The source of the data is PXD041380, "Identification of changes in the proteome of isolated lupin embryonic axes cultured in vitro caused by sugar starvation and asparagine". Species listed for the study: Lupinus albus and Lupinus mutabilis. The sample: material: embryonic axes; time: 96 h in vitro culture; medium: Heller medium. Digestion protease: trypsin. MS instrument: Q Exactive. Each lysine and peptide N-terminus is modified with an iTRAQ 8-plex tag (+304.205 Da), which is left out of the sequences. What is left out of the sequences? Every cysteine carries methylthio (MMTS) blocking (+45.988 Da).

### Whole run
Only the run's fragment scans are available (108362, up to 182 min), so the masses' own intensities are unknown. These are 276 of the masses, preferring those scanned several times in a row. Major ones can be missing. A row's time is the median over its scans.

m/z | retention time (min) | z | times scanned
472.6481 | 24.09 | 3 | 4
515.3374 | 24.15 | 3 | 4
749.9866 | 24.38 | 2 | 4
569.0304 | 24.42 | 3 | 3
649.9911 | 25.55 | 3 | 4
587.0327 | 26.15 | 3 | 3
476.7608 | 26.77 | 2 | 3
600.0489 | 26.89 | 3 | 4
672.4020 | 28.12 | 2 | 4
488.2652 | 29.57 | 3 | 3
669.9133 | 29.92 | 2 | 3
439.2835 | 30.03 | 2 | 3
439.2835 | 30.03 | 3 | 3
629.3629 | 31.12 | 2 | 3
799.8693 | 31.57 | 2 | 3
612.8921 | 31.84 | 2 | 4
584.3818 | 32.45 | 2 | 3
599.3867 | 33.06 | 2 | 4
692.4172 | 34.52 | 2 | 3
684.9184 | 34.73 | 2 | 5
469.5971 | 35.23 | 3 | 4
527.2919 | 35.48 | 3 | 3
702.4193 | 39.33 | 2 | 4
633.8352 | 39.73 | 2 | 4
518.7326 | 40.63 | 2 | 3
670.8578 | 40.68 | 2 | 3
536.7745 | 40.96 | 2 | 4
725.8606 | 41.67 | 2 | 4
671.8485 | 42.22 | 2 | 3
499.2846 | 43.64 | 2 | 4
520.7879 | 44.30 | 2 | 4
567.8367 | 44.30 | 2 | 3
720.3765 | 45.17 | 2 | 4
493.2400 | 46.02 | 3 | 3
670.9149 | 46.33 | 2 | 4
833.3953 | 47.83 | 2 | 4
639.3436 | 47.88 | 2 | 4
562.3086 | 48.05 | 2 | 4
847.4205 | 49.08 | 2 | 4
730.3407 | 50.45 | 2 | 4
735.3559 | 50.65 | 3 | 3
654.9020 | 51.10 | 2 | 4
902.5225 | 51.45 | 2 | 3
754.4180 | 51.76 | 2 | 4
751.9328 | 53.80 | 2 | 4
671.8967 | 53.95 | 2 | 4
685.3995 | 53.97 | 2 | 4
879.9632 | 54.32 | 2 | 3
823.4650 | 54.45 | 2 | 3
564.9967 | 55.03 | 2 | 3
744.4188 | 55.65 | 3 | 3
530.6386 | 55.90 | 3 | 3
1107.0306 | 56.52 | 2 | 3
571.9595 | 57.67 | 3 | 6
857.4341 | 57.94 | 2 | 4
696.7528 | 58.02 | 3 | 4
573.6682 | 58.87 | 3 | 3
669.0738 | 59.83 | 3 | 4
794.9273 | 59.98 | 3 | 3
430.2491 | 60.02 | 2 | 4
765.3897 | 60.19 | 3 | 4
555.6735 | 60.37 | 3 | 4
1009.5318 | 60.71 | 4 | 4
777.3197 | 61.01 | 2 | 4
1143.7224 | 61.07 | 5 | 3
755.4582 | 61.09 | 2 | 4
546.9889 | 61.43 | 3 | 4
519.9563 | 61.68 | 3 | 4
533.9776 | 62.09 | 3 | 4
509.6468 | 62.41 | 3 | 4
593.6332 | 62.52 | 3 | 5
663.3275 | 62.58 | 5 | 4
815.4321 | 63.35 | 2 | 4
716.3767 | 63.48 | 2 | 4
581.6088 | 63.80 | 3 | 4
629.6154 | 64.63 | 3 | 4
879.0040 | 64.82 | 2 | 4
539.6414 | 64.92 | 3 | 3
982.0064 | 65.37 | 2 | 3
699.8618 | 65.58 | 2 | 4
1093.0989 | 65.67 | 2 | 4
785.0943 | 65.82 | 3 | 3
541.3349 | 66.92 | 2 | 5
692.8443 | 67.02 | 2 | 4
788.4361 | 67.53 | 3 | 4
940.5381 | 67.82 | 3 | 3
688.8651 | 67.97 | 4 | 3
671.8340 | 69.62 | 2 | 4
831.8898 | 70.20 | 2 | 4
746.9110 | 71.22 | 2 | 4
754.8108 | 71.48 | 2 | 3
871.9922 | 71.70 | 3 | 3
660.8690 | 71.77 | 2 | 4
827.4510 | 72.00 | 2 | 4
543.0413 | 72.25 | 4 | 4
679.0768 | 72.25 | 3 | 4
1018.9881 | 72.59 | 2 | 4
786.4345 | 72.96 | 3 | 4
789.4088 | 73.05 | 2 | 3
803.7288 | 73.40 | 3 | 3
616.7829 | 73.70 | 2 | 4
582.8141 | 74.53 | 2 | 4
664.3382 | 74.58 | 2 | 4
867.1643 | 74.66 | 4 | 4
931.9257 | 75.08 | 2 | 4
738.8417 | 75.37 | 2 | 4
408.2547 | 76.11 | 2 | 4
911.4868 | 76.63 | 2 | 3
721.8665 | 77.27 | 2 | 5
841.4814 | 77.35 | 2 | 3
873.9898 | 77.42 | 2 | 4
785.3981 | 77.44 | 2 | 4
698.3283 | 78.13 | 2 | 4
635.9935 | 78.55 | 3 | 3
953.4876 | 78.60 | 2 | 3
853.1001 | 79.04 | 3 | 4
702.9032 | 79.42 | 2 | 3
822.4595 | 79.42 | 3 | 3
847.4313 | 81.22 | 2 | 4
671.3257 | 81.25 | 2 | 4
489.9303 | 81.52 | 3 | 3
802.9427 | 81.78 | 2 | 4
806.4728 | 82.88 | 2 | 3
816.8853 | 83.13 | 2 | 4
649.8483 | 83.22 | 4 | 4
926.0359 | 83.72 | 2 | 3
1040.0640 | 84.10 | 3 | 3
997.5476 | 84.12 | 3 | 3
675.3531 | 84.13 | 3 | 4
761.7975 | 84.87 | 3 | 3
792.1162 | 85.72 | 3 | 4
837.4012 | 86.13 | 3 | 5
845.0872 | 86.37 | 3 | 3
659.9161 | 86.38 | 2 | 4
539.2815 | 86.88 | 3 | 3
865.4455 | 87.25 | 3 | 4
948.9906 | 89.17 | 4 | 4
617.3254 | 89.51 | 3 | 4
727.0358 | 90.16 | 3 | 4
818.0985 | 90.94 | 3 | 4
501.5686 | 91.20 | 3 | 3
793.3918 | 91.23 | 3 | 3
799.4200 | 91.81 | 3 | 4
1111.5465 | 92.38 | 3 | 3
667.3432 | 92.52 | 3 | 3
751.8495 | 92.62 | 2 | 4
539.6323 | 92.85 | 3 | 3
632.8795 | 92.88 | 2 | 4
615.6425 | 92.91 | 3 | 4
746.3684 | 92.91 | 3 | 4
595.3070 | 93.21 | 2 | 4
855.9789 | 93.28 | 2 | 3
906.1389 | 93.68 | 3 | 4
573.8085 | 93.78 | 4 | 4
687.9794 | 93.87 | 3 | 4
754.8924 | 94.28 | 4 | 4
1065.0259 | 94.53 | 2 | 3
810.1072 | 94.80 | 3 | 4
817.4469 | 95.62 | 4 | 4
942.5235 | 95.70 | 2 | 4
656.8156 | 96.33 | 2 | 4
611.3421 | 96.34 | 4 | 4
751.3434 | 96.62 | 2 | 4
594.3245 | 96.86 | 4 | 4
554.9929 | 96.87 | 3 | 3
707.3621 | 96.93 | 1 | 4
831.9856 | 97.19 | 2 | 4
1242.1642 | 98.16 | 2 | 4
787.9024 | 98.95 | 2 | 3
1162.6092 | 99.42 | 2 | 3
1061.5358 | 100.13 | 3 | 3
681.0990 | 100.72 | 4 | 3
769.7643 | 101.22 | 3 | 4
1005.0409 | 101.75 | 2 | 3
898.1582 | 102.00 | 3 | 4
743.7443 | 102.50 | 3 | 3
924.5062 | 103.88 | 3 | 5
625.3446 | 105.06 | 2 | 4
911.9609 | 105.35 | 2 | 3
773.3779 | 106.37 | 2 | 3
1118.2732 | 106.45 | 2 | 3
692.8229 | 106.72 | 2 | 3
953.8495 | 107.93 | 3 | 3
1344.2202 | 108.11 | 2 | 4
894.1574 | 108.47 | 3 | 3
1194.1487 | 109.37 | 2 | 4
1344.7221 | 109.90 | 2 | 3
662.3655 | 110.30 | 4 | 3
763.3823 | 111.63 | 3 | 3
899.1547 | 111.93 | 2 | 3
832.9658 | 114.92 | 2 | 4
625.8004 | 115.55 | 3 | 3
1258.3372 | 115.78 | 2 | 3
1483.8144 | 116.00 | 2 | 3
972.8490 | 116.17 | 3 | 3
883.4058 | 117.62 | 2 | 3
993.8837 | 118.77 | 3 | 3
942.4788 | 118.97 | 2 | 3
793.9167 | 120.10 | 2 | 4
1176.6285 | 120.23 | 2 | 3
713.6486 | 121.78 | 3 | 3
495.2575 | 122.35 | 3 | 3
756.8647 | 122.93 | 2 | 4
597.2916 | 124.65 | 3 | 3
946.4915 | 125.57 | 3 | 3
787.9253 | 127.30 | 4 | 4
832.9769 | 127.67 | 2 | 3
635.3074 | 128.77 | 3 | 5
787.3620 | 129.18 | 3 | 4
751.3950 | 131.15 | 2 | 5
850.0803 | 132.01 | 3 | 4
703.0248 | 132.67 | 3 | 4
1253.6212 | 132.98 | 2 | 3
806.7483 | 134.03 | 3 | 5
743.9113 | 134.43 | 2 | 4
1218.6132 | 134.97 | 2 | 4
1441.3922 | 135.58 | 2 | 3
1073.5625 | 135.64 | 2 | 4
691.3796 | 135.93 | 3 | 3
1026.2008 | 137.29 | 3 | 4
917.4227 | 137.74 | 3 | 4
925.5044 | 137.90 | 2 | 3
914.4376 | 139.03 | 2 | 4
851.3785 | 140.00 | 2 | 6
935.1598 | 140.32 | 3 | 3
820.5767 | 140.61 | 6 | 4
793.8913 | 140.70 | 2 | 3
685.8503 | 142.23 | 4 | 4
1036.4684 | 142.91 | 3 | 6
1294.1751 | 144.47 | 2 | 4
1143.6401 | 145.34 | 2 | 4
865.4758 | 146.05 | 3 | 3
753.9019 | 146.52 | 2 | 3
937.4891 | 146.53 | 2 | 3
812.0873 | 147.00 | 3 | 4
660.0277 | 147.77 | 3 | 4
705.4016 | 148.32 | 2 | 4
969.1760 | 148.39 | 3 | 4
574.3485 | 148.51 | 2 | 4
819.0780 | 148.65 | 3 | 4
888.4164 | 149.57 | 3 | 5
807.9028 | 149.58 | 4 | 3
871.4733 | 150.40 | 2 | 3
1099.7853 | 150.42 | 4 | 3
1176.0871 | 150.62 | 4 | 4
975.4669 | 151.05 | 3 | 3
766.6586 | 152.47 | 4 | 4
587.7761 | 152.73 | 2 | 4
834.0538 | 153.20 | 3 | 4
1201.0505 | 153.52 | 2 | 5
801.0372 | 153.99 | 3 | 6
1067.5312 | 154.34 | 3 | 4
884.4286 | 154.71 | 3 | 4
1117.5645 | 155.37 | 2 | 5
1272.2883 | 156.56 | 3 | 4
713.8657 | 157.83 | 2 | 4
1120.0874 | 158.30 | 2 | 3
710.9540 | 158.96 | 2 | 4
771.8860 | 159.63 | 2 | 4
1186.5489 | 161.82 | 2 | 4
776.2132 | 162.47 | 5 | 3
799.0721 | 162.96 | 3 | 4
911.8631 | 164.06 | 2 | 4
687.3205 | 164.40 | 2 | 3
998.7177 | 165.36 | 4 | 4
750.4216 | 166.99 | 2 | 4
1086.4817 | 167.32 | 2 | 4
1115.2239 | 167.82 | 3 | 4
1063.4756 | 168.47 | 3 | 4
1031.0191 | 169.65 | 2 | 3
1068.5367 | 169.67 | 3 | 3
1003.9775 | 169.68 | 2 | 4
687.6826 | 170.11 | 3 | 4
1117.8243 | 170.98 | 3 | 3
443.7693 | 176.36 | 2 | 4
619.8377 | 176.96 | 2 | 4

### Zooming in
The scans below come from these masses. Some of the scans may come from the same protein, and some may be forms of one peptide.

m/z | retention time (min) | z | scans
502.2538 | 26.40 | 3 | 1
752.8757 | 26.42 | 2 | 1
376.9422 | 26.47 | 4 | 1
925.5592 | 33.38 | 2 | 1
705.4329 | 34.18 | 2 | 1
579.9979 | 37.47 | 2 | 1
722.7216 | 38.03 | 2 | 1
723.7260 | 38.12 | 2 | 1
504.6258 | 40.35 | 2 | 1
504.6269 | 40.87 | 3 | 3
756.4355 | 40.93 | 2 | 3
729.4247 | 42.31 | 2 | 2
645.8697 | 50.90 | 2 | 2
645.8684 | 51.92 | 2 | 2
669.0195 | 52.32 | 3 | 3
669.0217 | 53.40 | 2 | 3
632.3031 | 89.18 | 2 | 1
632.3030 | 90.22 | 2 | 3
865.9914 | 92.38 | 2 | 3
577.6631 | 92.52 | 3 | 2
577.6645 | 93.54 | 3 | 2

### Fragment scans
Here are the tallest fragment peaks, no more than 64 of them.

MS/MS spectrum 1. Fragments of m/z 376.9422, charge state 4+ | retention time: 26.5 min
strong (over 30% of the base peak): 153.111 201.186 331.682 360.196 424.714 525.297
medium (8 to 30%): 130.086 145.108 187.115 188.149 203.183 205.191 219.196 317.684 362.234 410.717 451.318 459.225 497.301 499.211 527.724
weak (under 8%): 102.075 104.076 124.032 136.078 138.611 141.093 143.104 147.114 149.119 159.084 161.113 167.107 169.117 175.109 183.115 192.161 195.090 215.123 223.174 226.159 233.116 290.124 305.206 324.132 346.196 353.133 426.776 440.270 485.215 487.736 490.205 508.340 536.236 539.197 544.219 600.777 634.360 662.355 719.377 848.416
Assigned peaks: y1 +K 451.318, y1^2 226.159, y2 +G 508.340, b1 +G 362.234, b2 +Y 525.297, b3 +H 662.355, b3^2 331.682, b4 +G 719.377, b4^2 360.196, b5 +E 848.416, b5^2 424.714, b6^2 +C 499.211, b7^2 +G 527.724, b6-H2O^2 490.205, a2 497.301, a3 634.360, int. HGE 324.132, immonium Y 136.078
Candidates, best first:
1. GYHGECGK - 0.99

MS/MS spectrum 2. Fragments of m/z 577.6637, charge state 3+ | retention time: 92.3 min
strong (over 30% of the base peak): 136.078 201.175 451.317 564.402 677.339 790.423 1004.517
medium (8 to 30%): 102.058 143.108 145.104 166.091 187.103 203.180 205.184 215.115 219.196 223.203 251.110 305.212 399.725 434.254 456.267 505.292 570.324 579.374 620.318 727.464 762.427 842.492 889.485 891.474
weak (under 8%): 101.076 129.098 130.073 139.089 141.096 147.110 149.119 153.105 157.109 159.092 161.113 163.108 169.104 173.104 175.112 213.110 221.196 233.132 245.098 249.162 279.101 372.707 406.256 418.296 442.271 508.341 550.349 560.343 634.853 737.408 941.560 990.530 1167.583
Assigned peaks: y1 +K 451.317, y2 +L 564.402, y3 +Y 727.464, y4 +D 842.492, y5 +V 941.560, b1 +E 434.254, b2 +A 505.292, b3 +D 620.318, b4 +G 677.339, b5 +I 790.423, b6 +V 889.485, b7 +D 1004.517, b8 +Y 1167.583, a1 406.256, a5 762.427, whole tag 305.212
Candidates, best first:
1. EADGIVDYLK - 0.99

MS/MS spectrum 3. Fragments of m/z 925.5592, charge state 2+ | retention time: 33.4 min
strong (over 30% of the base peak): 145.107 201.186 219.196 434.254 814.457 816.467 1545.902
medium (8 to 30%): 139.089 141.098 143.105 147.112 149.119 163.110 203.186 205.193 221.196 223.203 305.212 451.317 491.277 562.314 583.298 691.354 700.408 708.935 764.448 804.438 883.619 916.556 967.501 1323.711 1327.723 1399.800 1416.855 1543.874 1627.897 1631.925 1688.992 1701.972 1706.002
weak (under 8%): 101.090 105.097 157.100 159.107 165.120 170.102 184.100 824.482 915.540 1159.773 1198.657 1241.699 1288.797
Assigned peaks: y1 +K 451.317, y2 +K 883.619, y4 +LY 1159.773, y5 +E 1288.797, y7 +GA 1416.855, y7^2 708.935, b1 +E 434.254, b2 +G 491.277, b3 +A 562.314, b4 +E 691.354, b5 +L 804.438, b6 +Y 967.501, b7 +K 1399.800, b7^2 700.408, prec-H2O^2 916.556, whole tag 305.212
Candidates, best first:
1. EGAELYKK - 0.99

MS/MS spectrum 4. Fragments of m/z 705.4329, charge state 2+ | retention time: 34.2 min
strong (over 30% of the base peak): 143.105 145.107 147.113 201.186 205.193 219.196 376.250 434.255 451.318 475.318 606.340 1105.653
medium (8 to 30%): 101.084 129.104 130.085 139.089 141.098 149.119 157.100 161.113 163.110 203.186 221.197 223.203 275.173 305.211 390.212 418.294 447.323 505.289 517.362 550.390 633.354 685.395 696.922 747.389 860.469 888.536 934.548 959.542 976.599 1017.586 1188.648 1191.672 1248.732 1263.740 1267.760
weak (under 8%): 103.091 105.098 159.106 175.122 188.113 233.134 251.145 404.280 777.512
Assigned peaks: y1 +K 451.318, y2 +V 550.390, y4 +NL 777.512, y6 +AQ 976.599, b1 +E 434.255, b2 +A 505.289, b3 +Q 633.354, b4 +N 747.389, b5 +L 860.469, b6 +V 959.542, y5-NH3 888.536, prec-NH3^2 696.922, whole tag 305.211
Candidates, best first:
1. EAQNLVK - 0.99

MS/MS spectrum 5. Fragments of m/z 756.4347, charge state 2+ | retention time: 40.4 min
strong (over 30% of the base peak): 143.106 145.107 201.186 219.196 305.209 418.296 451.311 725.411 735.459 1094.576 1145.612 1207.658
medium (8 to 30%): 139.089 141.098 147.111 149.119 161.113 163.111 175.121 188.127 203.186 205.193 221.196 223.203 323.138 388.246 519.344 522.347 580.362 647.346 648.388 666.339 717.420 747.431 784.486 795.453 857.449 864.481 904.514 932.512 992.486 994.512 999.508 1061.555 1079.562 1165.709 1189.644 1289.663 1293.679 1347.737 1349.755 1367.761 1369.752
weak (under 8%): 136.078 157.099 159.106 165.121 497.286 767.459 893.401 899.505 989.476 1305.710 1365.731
Assigned peaks: y1 +K 451.311, y2 +E 580.362, y3 +H 717.420, y4 +F 864.481, y6 +TE 1094.576, b1 +L 418.296, b2 +T 519.344, b3 +E 648.388, b4 +F 795.453, b5 +H 932.512, b6 +E 1061.555, a4 767.459, a5 904.514, prec-H2O^2 747.431
Candidates, best first:
1. LTEFHEK - 0.99

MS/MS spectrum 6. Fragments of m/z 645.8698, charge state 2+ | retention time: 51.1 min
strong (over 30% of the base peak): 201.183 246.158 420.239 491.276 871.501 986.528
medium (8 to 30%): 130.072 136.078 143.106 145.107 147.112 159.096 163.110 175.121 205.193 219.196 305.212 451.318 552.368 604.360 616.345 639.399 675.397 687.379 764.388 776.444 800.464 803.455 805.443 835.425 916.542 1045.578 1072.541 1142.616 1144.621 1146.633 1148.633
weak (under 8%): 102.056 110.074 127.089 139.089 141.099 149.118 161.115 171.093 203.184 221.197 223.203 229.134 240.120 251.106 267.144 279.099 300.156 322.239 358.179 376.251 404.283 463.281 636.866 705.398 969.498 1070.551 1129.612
Assigned peaks: y1 +R 175.121, y2 +A 246.158, y6 616.345, y7 +A 687.379, y8 +I 800.464, y9 +A 871.501, b1 +D 420.239, b2 +A 491.276, b3 +I 604.360, b4 +A 675.397, b6 +AG 803.455, b7 +I 916.542, b8 +E 1045.578, y2-NH3 229.134, y6-NH3^2 300.156, a2 463.281, prec-H2O^2 636.866, immonium E 102.056, whole tag 305.212
Candidates, best first:
1. DAIAAGIEAR - 0.99

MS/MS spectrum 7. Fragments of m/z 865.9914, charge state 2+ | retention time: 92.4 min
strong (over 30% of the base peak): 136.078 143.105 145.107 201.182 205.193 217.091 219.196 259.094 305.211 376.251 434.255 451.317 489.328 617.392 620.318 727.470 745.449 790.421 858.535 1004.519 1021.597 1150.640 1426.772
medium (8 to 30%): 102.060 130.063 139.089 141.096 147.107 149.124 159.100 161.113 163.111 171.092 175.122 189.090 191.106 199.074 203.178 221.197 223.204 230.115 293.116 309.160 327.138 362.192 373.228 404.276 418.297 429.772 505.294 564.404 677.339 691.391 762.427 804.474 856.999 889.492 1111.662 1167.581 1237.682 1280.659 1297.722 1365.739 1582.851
Same neutral mass as scan 2, at another charge and at about the same time. Shared peaks include scan 2's b4, b5, b6, b7, b8, y1, y2 and y3.
Assigned peaks: y1 +K 451.317, y2 +L 564.404, y3 +Y 727.470, y7 1111.662, y9 +AD 1297.722, b1 +E 434.255, b2 +A 505.294, b3 +D 620.318, b4 +G 677.339, b5 +I 790.421, b6 +V 889.492, b7 +D 1004.519, b8 +Y 1167.581, b9 +L 1280.659, a5 762.427, immonium Y 136.078, whole tag 305.211
Candidates, best first:
1. EADGIVDYLK - 0.99

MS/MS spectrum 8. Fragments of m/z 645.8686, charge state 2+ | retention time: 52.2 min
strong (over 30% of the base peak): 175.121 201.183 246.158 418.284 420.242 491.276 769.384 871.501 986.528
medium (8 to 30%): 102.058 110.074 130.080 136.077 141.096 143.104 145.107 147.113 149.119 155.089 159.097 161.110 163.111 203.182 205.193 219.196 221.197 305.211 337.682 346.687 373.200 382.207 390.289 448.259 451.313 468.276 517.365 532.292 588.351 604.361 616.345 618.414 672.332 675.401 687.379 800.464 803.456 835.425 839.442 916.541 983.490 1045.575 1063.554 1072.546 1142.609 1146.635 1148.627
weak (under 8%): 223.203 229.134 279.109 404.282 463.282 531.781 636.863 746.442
The same precursor as scan 6. Shared peaks include scan 6's b7, b8, y1, y2, y6, y7, y8 and y9.
Assigned peaks: y1 +R 175.121, y2 +A 246.158, y6 616.345, y7 +A 687.379, y8 +I 800.464, y9 +A 871.501, b1 +D 420.242, b2 +A 491.276, b3 +I 604.361, b4 +A 675.401, b5 +A 746.442, b6 +G 803.456, b7 +I 916.541, b8 +E 1045.575, y2-NH3 229.134, a2 463.282, prec-H2O^2 636.863, whole tag 305.211
Candidates, best first:
1. DAIAAGIEAR - 0.99

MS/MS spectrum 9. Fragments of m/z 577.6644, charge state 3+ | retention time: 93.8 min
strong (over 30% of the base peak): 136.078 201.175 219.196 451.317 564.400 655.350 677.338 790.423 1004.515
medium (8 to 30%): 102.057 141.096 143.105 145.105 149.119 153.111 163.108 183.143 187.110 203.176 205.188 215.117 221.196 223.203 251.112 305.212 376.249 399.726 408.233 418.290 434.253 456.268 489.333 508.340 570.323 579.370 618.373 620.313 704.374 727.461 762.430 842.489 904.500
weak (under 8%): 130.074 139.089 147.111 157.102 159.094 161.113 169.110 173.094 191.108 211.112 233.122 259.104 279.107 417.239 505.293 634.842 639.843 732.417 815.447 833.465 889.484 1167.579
Same precursor as scan 2, but 2 min later. Recurring here: that scan's b5, b6, b7, b8, y1, y2, y3 and y4.
Assigned peaks: y1 +K 451.317, y2 +L 564.400, y3 +Y 727.461, y4 +D 842.489, b1 +E 434.253, b2 +A 505.293, b3 +D 620.313, b4 +G 677.338, b5 +I 790.423, b6 +V 889.484, b7 +D 1004.515, b8 +Y 1167.579, a5 762.430, whole tag 305.212
Candidates, best first:
1. EADGIVDYLK - 0.99

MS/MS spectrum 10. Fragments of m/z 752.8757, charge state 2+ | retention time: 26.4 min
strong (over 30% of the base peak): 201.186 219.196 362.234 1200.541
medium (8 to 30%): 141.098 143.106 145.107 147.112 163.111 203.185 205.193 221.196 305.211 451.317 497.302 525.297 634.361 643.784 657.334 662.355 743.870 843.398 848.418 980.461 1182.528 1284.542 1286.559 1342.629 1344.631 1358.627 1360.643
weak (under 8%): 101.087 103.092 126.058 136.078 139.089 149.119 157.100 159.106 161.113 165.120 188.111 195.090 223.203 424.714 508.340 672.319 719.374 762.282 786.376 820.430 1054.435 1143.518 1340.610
Same neutral mass as scan 1, at another charge and at about the same time. Shared peaks include that scan's b1, b2, b3, b4, b5, b5^2, y1 and y2.
Assigned peaks: y1 +K 451.317, y2 +G 508.340, y3 +C 657.334, y4 +E 786.376, y5 +G 843.398, y6 +H 980.461, y7 +Y 1143.518, b1 +G 362.234, b2 +Y 525.297, b3 +H 662.355, b4 +G 719.374, b5 +E 848.418, b5^2 424.714, b7 +CG 1054.435, a2 497.302, a3 634.361, prec-H2O^2 743.870, whole tag 305.211
Candidates, best first:
1. GYHGECGK - 0.99

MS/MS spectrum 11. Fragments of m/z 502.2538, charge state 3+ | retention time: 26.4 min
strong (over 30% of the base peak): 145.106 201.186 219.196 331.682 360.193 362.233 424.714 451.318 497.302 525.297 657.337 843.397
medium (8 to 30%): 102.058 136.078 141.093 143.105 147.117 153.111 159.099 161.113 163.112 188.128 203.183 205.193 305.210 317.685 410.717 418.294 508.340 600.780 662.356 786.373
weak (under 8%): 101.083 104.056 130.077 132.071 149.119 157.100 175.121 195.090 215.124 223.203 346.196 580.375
The same neutral mass as scan 1, in a different charge state and at about the same time. The peaks in common include that scan's b1, b2, b3, b3^2, b4^2, b5^2, y1 and y2.
Assigned peaks: y1 +K 451.318, y2 +G 508.340, y3 +C 657.337, y4 +E 786.373, y5 +G 843.397, b1 +G 362.233, b2 +Y 525.297, b3 +H 662.356, b3^2 331.682, b4^2 +G 360.193, b5^2 +E 424.714, a2 497.302, immonium Y 136.078, whole tag 305.210
Candidates, best first:
1. GYHGECGK - 0.99

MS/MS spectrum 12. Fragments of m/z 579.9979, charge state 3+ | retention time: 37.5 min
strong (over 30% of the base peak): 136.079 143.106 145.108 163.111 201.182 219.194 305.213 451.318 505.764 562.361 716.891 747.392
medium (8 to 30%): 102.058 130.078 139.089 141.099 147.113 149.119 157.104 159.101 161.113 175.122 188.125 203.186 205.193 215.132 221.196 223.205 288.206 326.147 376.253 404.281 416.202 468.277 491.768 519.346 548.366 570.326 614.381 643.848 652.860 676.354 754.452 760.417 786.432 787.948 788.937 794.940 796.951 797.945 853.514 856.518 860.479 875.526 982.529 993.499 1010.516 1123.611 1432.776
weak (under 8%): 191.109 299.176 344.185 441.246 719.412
Assigned peaks: y1 +K 451.318, y2 +Y 614.381, y4 +EL 856.518, b1 +Y 468.277, b5^2 441.246, b6 +E 1010.516, b6^2 505.764, b7 +L 1123.611, b8^2 +Y 643.848, y2-NH3^2 299.176, b6-NH3 993.499, a6 982.529, whole tag 305.213
Candidates, best first:
1. YREGAELYK with an M+1 precursor - 0.98

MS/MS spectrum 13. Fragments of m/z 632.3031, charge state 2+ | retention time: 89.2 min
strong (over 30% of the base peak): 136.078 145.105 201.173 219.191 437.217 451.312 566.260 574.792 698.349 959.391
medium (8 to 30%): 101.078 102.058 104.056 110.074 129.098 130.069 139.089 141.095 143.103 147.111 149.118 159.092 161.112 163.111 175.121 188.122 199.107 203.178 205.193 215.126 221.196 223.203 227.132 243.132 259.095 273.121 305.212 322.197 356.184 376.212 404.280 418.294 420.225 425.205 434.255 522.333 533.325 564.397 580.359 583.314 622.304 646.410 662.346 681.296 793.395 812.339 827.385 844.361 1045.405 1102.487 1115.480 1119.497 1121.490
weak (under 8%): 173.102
Assigned peaks: y3 +FRD 437.217, y4 +E 566.260, y5 +D 681.296, y6 +M 812.339, b2 +FM 583.314, b3 +D 698.349, b4 +E 827.385, y2-NH3 273.121, whole tag 305.212
Candidates, best first:
1. FMDEFRD - 0.95

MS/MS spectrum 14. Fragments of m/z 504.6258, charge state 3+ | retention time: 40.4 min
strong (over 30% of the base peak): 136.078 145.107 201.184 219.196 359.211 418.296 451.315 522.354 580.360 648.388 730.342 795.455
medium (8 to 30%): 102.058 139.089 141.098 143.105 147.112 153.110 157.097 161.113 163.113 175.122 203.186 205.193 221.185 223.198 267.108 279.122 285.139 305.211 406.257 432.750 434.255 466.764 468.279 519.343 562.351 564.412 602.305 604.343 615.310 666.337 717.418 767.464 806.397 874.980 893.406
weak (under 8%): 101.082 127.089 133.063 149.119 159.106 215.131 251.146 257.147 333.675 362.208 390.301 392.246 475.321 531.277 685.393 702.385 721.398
The same neutral mass as scan 5, at another charge and at about the same time. The peaks in common include that scan's b1, b2, b3, b4, y1, y2 and y3.
Assigned peaks: y1 +K 451.315, y2 +E 580.360, y3 +H 717.418, y3^2 359.211, y4^2 +F 432.750, b1 +L 418.296, b2 +T 519.343, b3 +E 648.388, b4 +F 795.455, b5^2 +H 466.764, b6^2 +E 531.277, y2-H2O 562.351, a1 390.301, a4 767.464, whole tag 305.211
Candidates, best first:
1. LTEFHEK - 0.99

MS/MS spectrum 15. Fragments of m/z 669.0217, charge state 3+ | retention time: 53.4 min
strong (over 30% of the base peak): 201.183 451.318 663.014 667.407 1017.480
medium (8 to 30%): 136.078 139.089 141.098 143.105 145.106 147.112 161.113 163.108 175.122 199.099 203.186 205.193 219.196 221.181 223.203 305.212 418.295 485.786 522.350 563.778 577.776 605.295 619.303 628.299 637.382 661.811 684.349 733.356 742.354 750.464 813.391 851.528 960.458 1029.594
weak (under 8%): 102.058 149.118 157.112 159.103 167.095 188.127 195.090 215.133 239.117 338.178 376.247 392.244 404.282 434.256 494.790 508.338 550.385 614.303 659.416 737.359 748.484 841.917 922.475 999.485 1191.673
Assigned peaks: none made
Candidates, best first: unidentified

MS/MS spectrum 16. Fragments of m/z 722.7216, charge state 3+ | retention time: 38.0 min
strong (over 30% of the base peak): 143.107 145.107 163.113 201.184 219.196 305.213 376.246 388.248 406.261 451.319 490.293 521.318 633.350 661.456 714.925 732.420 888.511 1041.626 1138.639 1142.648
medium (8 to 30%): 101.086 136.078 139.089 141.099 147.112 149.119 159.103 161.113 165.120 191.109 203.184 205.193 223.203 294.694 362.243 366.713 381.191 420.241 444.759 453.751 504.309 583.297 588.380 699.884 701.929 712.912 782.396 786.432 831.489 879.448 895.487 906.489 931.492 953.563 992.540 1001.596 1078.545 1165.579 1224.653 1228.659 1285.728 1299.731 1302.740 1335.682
Assigned peaks: y1 +K 451.319, y2 +H 588.380, y2^2 294.694, y6 906.489, y6^2 453.751, y8 +GD 1078.545, y9 +S 1165.579, y9^2 583.297, y11 +GI 1335.682, b1 +A 376.246, b3 +GA 504.309, b4 +E 633.350, b5 +V 732.420, b6 +V 831.489, b7 +G 888.511, b8 +I 1001.596, whole tag 305.213
Candidates, best first:
1. AGAEVVGISGDGSSSHK - 0.99

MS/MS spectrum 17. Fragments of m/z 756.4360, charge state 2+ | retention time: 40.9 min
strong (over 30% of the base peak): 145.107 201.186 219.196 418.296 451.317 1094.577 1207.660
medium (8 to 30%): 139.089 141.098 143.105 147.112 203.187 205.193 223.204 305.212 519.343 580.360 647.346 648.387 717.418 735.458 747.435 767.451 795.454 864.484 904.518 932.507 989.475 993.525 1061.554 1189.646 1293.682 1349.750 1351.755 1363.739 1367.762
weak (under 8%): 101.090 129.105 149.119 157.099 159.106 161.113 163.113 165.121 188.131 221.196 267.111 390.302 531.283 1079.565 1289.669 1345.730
The same neutral mass as scan 14, in a different charge state. Shared peaks include scan 14's b1, b2, b3, b4, b6^2, y1, y2 and y3.
Assigned peaks: y1 +K 451.317, y2 +E 580.360, y3 +H 717.418, y4 +F 864.484, y5 +E 993.525, y6 +T 1094.577, b1 +L 418.296, b2 +T 519.343, b3 +E 648.387, b4 +F 795.454, b5 +H 932.507, b6 +E 1061.554, b6^2 531.283, a1 390.302, a5 904.518, prec-H2O^2 747.435, whole tag 305.212
Candidates, best first:
1. LTEFHEK - 0.99

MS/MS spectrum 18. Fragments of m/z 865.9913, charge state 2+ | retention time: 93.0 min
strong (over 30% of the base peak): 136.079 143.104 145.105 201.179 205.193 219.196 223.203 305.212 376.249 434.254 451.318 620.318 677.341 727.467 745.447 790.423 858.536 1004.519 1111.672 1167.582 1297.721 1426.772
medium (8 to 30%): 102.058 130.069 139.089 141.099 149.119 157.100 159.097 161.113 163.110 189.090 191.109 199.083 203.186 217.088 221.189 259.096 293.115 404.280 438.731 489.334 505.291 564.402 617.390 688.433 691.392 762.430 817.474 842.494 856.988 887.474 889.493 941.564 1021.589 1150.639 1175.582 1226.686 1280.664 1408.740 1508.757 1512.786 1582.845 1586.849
The same precursor as scan 7. Shared peaks include scan 7's b7, b8, b9, y1, y2, y3, y7 and y9.
Assigned peaks: y1 +K 451.318, y2 +L 564.402, y3 +Y 727.467, y4 +D 842.494, y5 +V 941.564, y7 +GI 1111.672, y8 +D 1226.686, y9 +A 1297.721, b1 +E 434.254, b2 +A 505.291, b3 +D 620.318, b4 +G 677.341, b5 +I 790.423, b6 +V 889.493, b7 +D 1004.519, b8 +Y 1167.582, b9 +L 1280.664, a5 762.430, prec-H2O^2 856.988, whole tag 305.212
Candidates, best first:
1. EADGIVDYLK - 0.99

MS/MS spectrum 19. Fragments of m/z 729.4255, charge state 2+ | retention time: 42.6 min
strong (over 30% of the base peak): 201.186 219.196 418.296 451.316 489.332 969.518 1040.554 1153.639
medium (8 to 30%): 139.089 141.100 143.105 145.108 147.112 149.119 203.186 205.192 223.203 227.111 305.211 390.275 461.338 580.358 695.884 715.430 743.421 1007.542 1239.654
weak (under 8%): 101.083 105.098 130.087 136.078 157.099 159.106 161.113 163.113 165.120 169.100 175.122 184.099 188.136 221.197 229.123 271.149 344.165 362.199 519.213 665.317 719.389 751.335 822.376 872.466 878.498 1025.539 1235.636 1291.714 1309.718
Assigned peaks: y1 +K 451.316, y2 +E 580.358, y3 +Y 743.421, y4 +E 872.466, y5 +P 969.518, y6 +A 1040.554, b1 +L 418.296, b2 +A 489.332, b4 +PE 715.430, b5 +Y 878.498, b6 +E 1007.542, a2 461.338, immonium Y 136.078, whole tag 305.211
Candidates, best first:
1. LAPEYEK - 0.99

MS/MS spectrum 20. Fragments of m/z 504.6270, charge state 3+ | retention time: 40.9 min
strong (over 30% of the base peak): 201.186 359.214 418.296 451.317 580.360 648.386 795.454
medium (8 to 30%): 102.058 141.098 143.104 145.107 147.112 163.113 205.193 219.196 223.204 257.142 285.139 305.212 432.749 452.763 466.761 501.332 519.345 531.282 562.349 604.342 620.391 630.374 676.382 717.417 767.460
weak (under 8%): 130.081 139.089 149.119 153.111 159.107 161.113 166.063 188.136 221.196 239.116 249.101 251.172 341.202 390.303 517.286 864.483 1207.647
The same neutral mass as scan 17, at another charge and at about the same time. Recurring here: scan 17's b2, b3, b4, b6^2, y1, y2, y3 and y4.
Assigned peaks: y1 +K 451.317, y2 +E 580.360, y3 +H 717.417, y3^2 359.214, y4 +F 864.483, y4^2 432.749, b1 +L 418.296, b2 +T 519.345, b3 +E 648.386, b4 +F 795.454, b5^2 +H 466.761, b6^2 +E 531.282, y2-H2O 562.349, b2-H2O 501.332, b3-H2O 630.374, a1 390.303, a3 620.391, a4 767.460, whole tag 305.212
Candidates, best first:
1. LTEFHEK - 0.99

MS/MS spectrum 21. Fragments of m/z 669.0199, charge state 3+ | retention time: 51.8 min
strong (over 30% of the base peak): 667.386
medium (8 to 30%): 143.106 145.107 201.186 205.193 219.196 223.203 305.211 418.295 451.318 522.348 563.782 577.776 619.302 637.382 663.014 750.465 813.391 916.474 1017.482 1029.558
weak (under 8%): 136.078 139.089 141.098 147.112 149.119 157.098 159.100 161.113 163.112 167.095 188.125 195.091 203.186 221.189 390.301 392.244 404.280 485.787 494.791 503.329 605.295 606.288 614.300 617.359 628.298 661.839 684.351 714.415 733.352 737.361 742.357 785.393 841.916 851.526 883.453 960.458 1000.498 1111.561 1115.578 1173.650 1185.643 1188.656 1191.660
Assigned peaks: none made
Candidates, best first: no confident match

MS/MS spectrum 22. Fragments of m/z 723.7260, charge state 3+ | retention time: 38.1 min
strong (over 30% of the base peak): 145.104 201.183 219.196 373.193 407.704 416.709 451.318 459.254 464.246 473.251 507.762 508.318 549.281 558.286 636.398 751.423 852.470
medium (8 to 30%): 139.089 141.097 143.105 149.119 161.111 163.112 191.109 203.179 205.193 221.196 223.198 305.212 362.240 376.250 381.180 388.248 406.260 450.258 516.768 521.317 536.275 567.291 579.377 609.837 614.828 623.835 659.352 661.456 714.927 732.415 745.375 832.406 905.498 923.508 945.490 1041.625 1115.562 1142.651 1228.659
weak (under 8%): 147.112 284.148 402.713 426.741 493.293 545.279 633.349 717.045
Assigned peaks: y1 +K 451.318, b1 +A 376.250, b4 +GAE 633.349, b5 +V 732.415, y11-H2O^2 659.352, prec-NH3^3 717.045, whole tag 305.212
Candidates, best first:
1. AGAEVVGISGDGSSSHK with an M+3 precursor - 0.35
2. something else - 0.65

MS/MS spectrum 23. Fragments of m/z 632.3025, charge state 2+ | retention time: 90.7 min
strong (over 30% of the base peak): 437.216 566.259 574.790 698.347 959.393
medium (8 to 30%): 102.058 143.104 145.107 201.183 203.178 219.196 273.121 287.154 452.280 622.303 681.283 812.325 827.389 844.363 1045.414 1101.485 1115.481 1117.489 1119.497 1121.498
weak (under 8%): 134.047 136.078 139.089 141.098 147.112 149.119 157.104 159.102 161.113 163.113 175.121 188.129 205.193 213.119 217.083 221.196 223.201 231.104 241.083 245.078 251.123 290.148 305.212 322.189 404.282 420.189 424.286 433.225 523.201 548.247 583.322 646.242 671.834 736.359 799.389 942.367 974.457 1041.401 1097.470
Same precursor as scan 13, but 2 min later. Recurring here: scan 13's b2, b3, b4, y3, y4, y5 and y6.
Assigned peaks: y1 +D 134.047, y2 +R 290.148, y3 +F 437.216, y4 +E 566.259, y5 +D 681.283, y6 +M 812.325, b1 +F 452.280, b2 +M 583.322, b3 +D 698.347, b4 +E 827.389, b5 +F 974.457, y2-NH3 273.121, y3-NH3 420.189, y4-H2O 548.247, a1 424.286, whole tag 305.212
Candidates, best first:
1. FMDEFRD - 0.99

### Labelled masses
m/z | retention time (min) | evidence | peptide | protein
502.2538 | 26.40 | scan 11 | GYHGECGK | a variant or close relative of alanine transaminase (A0A6A5NWA2)
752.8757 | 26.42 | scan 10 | GYHGECGK | a variant or close relative of alanine transaminase (A0A6A5NWA2)
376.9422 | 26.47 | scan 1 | GYHGECGK | a variant or close relative of alanine transaminase (A0A6A5NWA2)
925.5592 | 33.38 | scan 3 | EGAELYKK | Protein disulfide-isomerase (A0A6A4PQX4)
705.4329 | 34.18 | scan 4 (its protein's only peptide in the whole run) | EAQNLVK | Ran guanine nucleotide release factor (A0AAV1X987) (rests on one peptide)
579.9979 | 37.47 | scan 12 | YREGAELYK with an M+1 precursor | Protein disulfide-isomerase (A0A6A4PQX4)
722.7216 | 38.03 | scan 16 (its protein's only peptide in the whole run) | AGAEVVGISGDGSSSHK | Peroxiredoxin Q, chloroplastic (A0A6A4PJD3) (rests on one peptide)
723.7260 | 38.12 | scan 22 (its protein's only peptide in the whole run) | AGAEVVGISGDGSSSHK with an M+3 precursor (only a guess) | Peroxiredoxin Q, chloroplastic (A0A6A4PJD3), if the peptide is right (rests on one peptide)
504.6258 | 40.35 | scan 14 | LTEFHEK | alanine transaminase (A0A6A5NWA2)
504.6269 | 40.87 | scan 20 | LTEFHEK | alanine transaminase (A0A6A5NWA2)
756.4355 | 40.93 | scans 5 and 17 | LTEFHEK | alanine transaminase (A0A6A5NWA2)
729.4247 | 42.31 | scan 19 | LAPEYEK | Protein disulfide-isomerase (A0A6A4PQX4)
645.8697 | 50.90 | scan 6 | DAIAAGIEAR | alanine transaminase (A0A6A5NWA2)
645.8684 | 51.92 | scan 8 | DAIAAGIEAR | alanine transaminase (A0A6A5NWA2)
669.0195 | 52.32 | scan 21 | not assigned | -
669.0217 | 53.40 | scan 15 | not assigned | -
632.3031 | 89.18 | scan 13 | FMDEFRD | alanine transaminase (A0A6A5NWA2)
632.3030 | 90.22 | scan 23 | FMDEFRD | alanine transaminase (A0A6A5NWA2)
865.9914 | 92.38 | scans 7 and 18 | EADGIVDYLK | a variant or close relative of Protein disulfide-isomerase (A0A6A4PQX4)
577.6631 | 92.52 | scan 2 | EADGIVDYLK | a variant or close relative of Protein disulfide-isomerase (A0A6A4PQX4)
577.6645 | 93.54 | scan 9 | EADGIVDYLK | a variant or close relative of Protein disulfide-isomerase (A0A6A4PQX4)

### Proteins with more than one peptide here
- Scans 1, 5, 6, 8, 10, 11, 13, 14, 17, 20 and 23: 4 peptides of alanine transaminase (Lalb_Chr10g0101101, A0A6A5NWA2, Lupinus albus) or of its close relatives.
- Scans 2, 3, 7, 9, 12, 18 and 19: 4 peptides of Protein disulfide-isomerase (Lalb_Chr11g0066021, A0A6A4PQX4, Lupinus albus) or of its close relatives.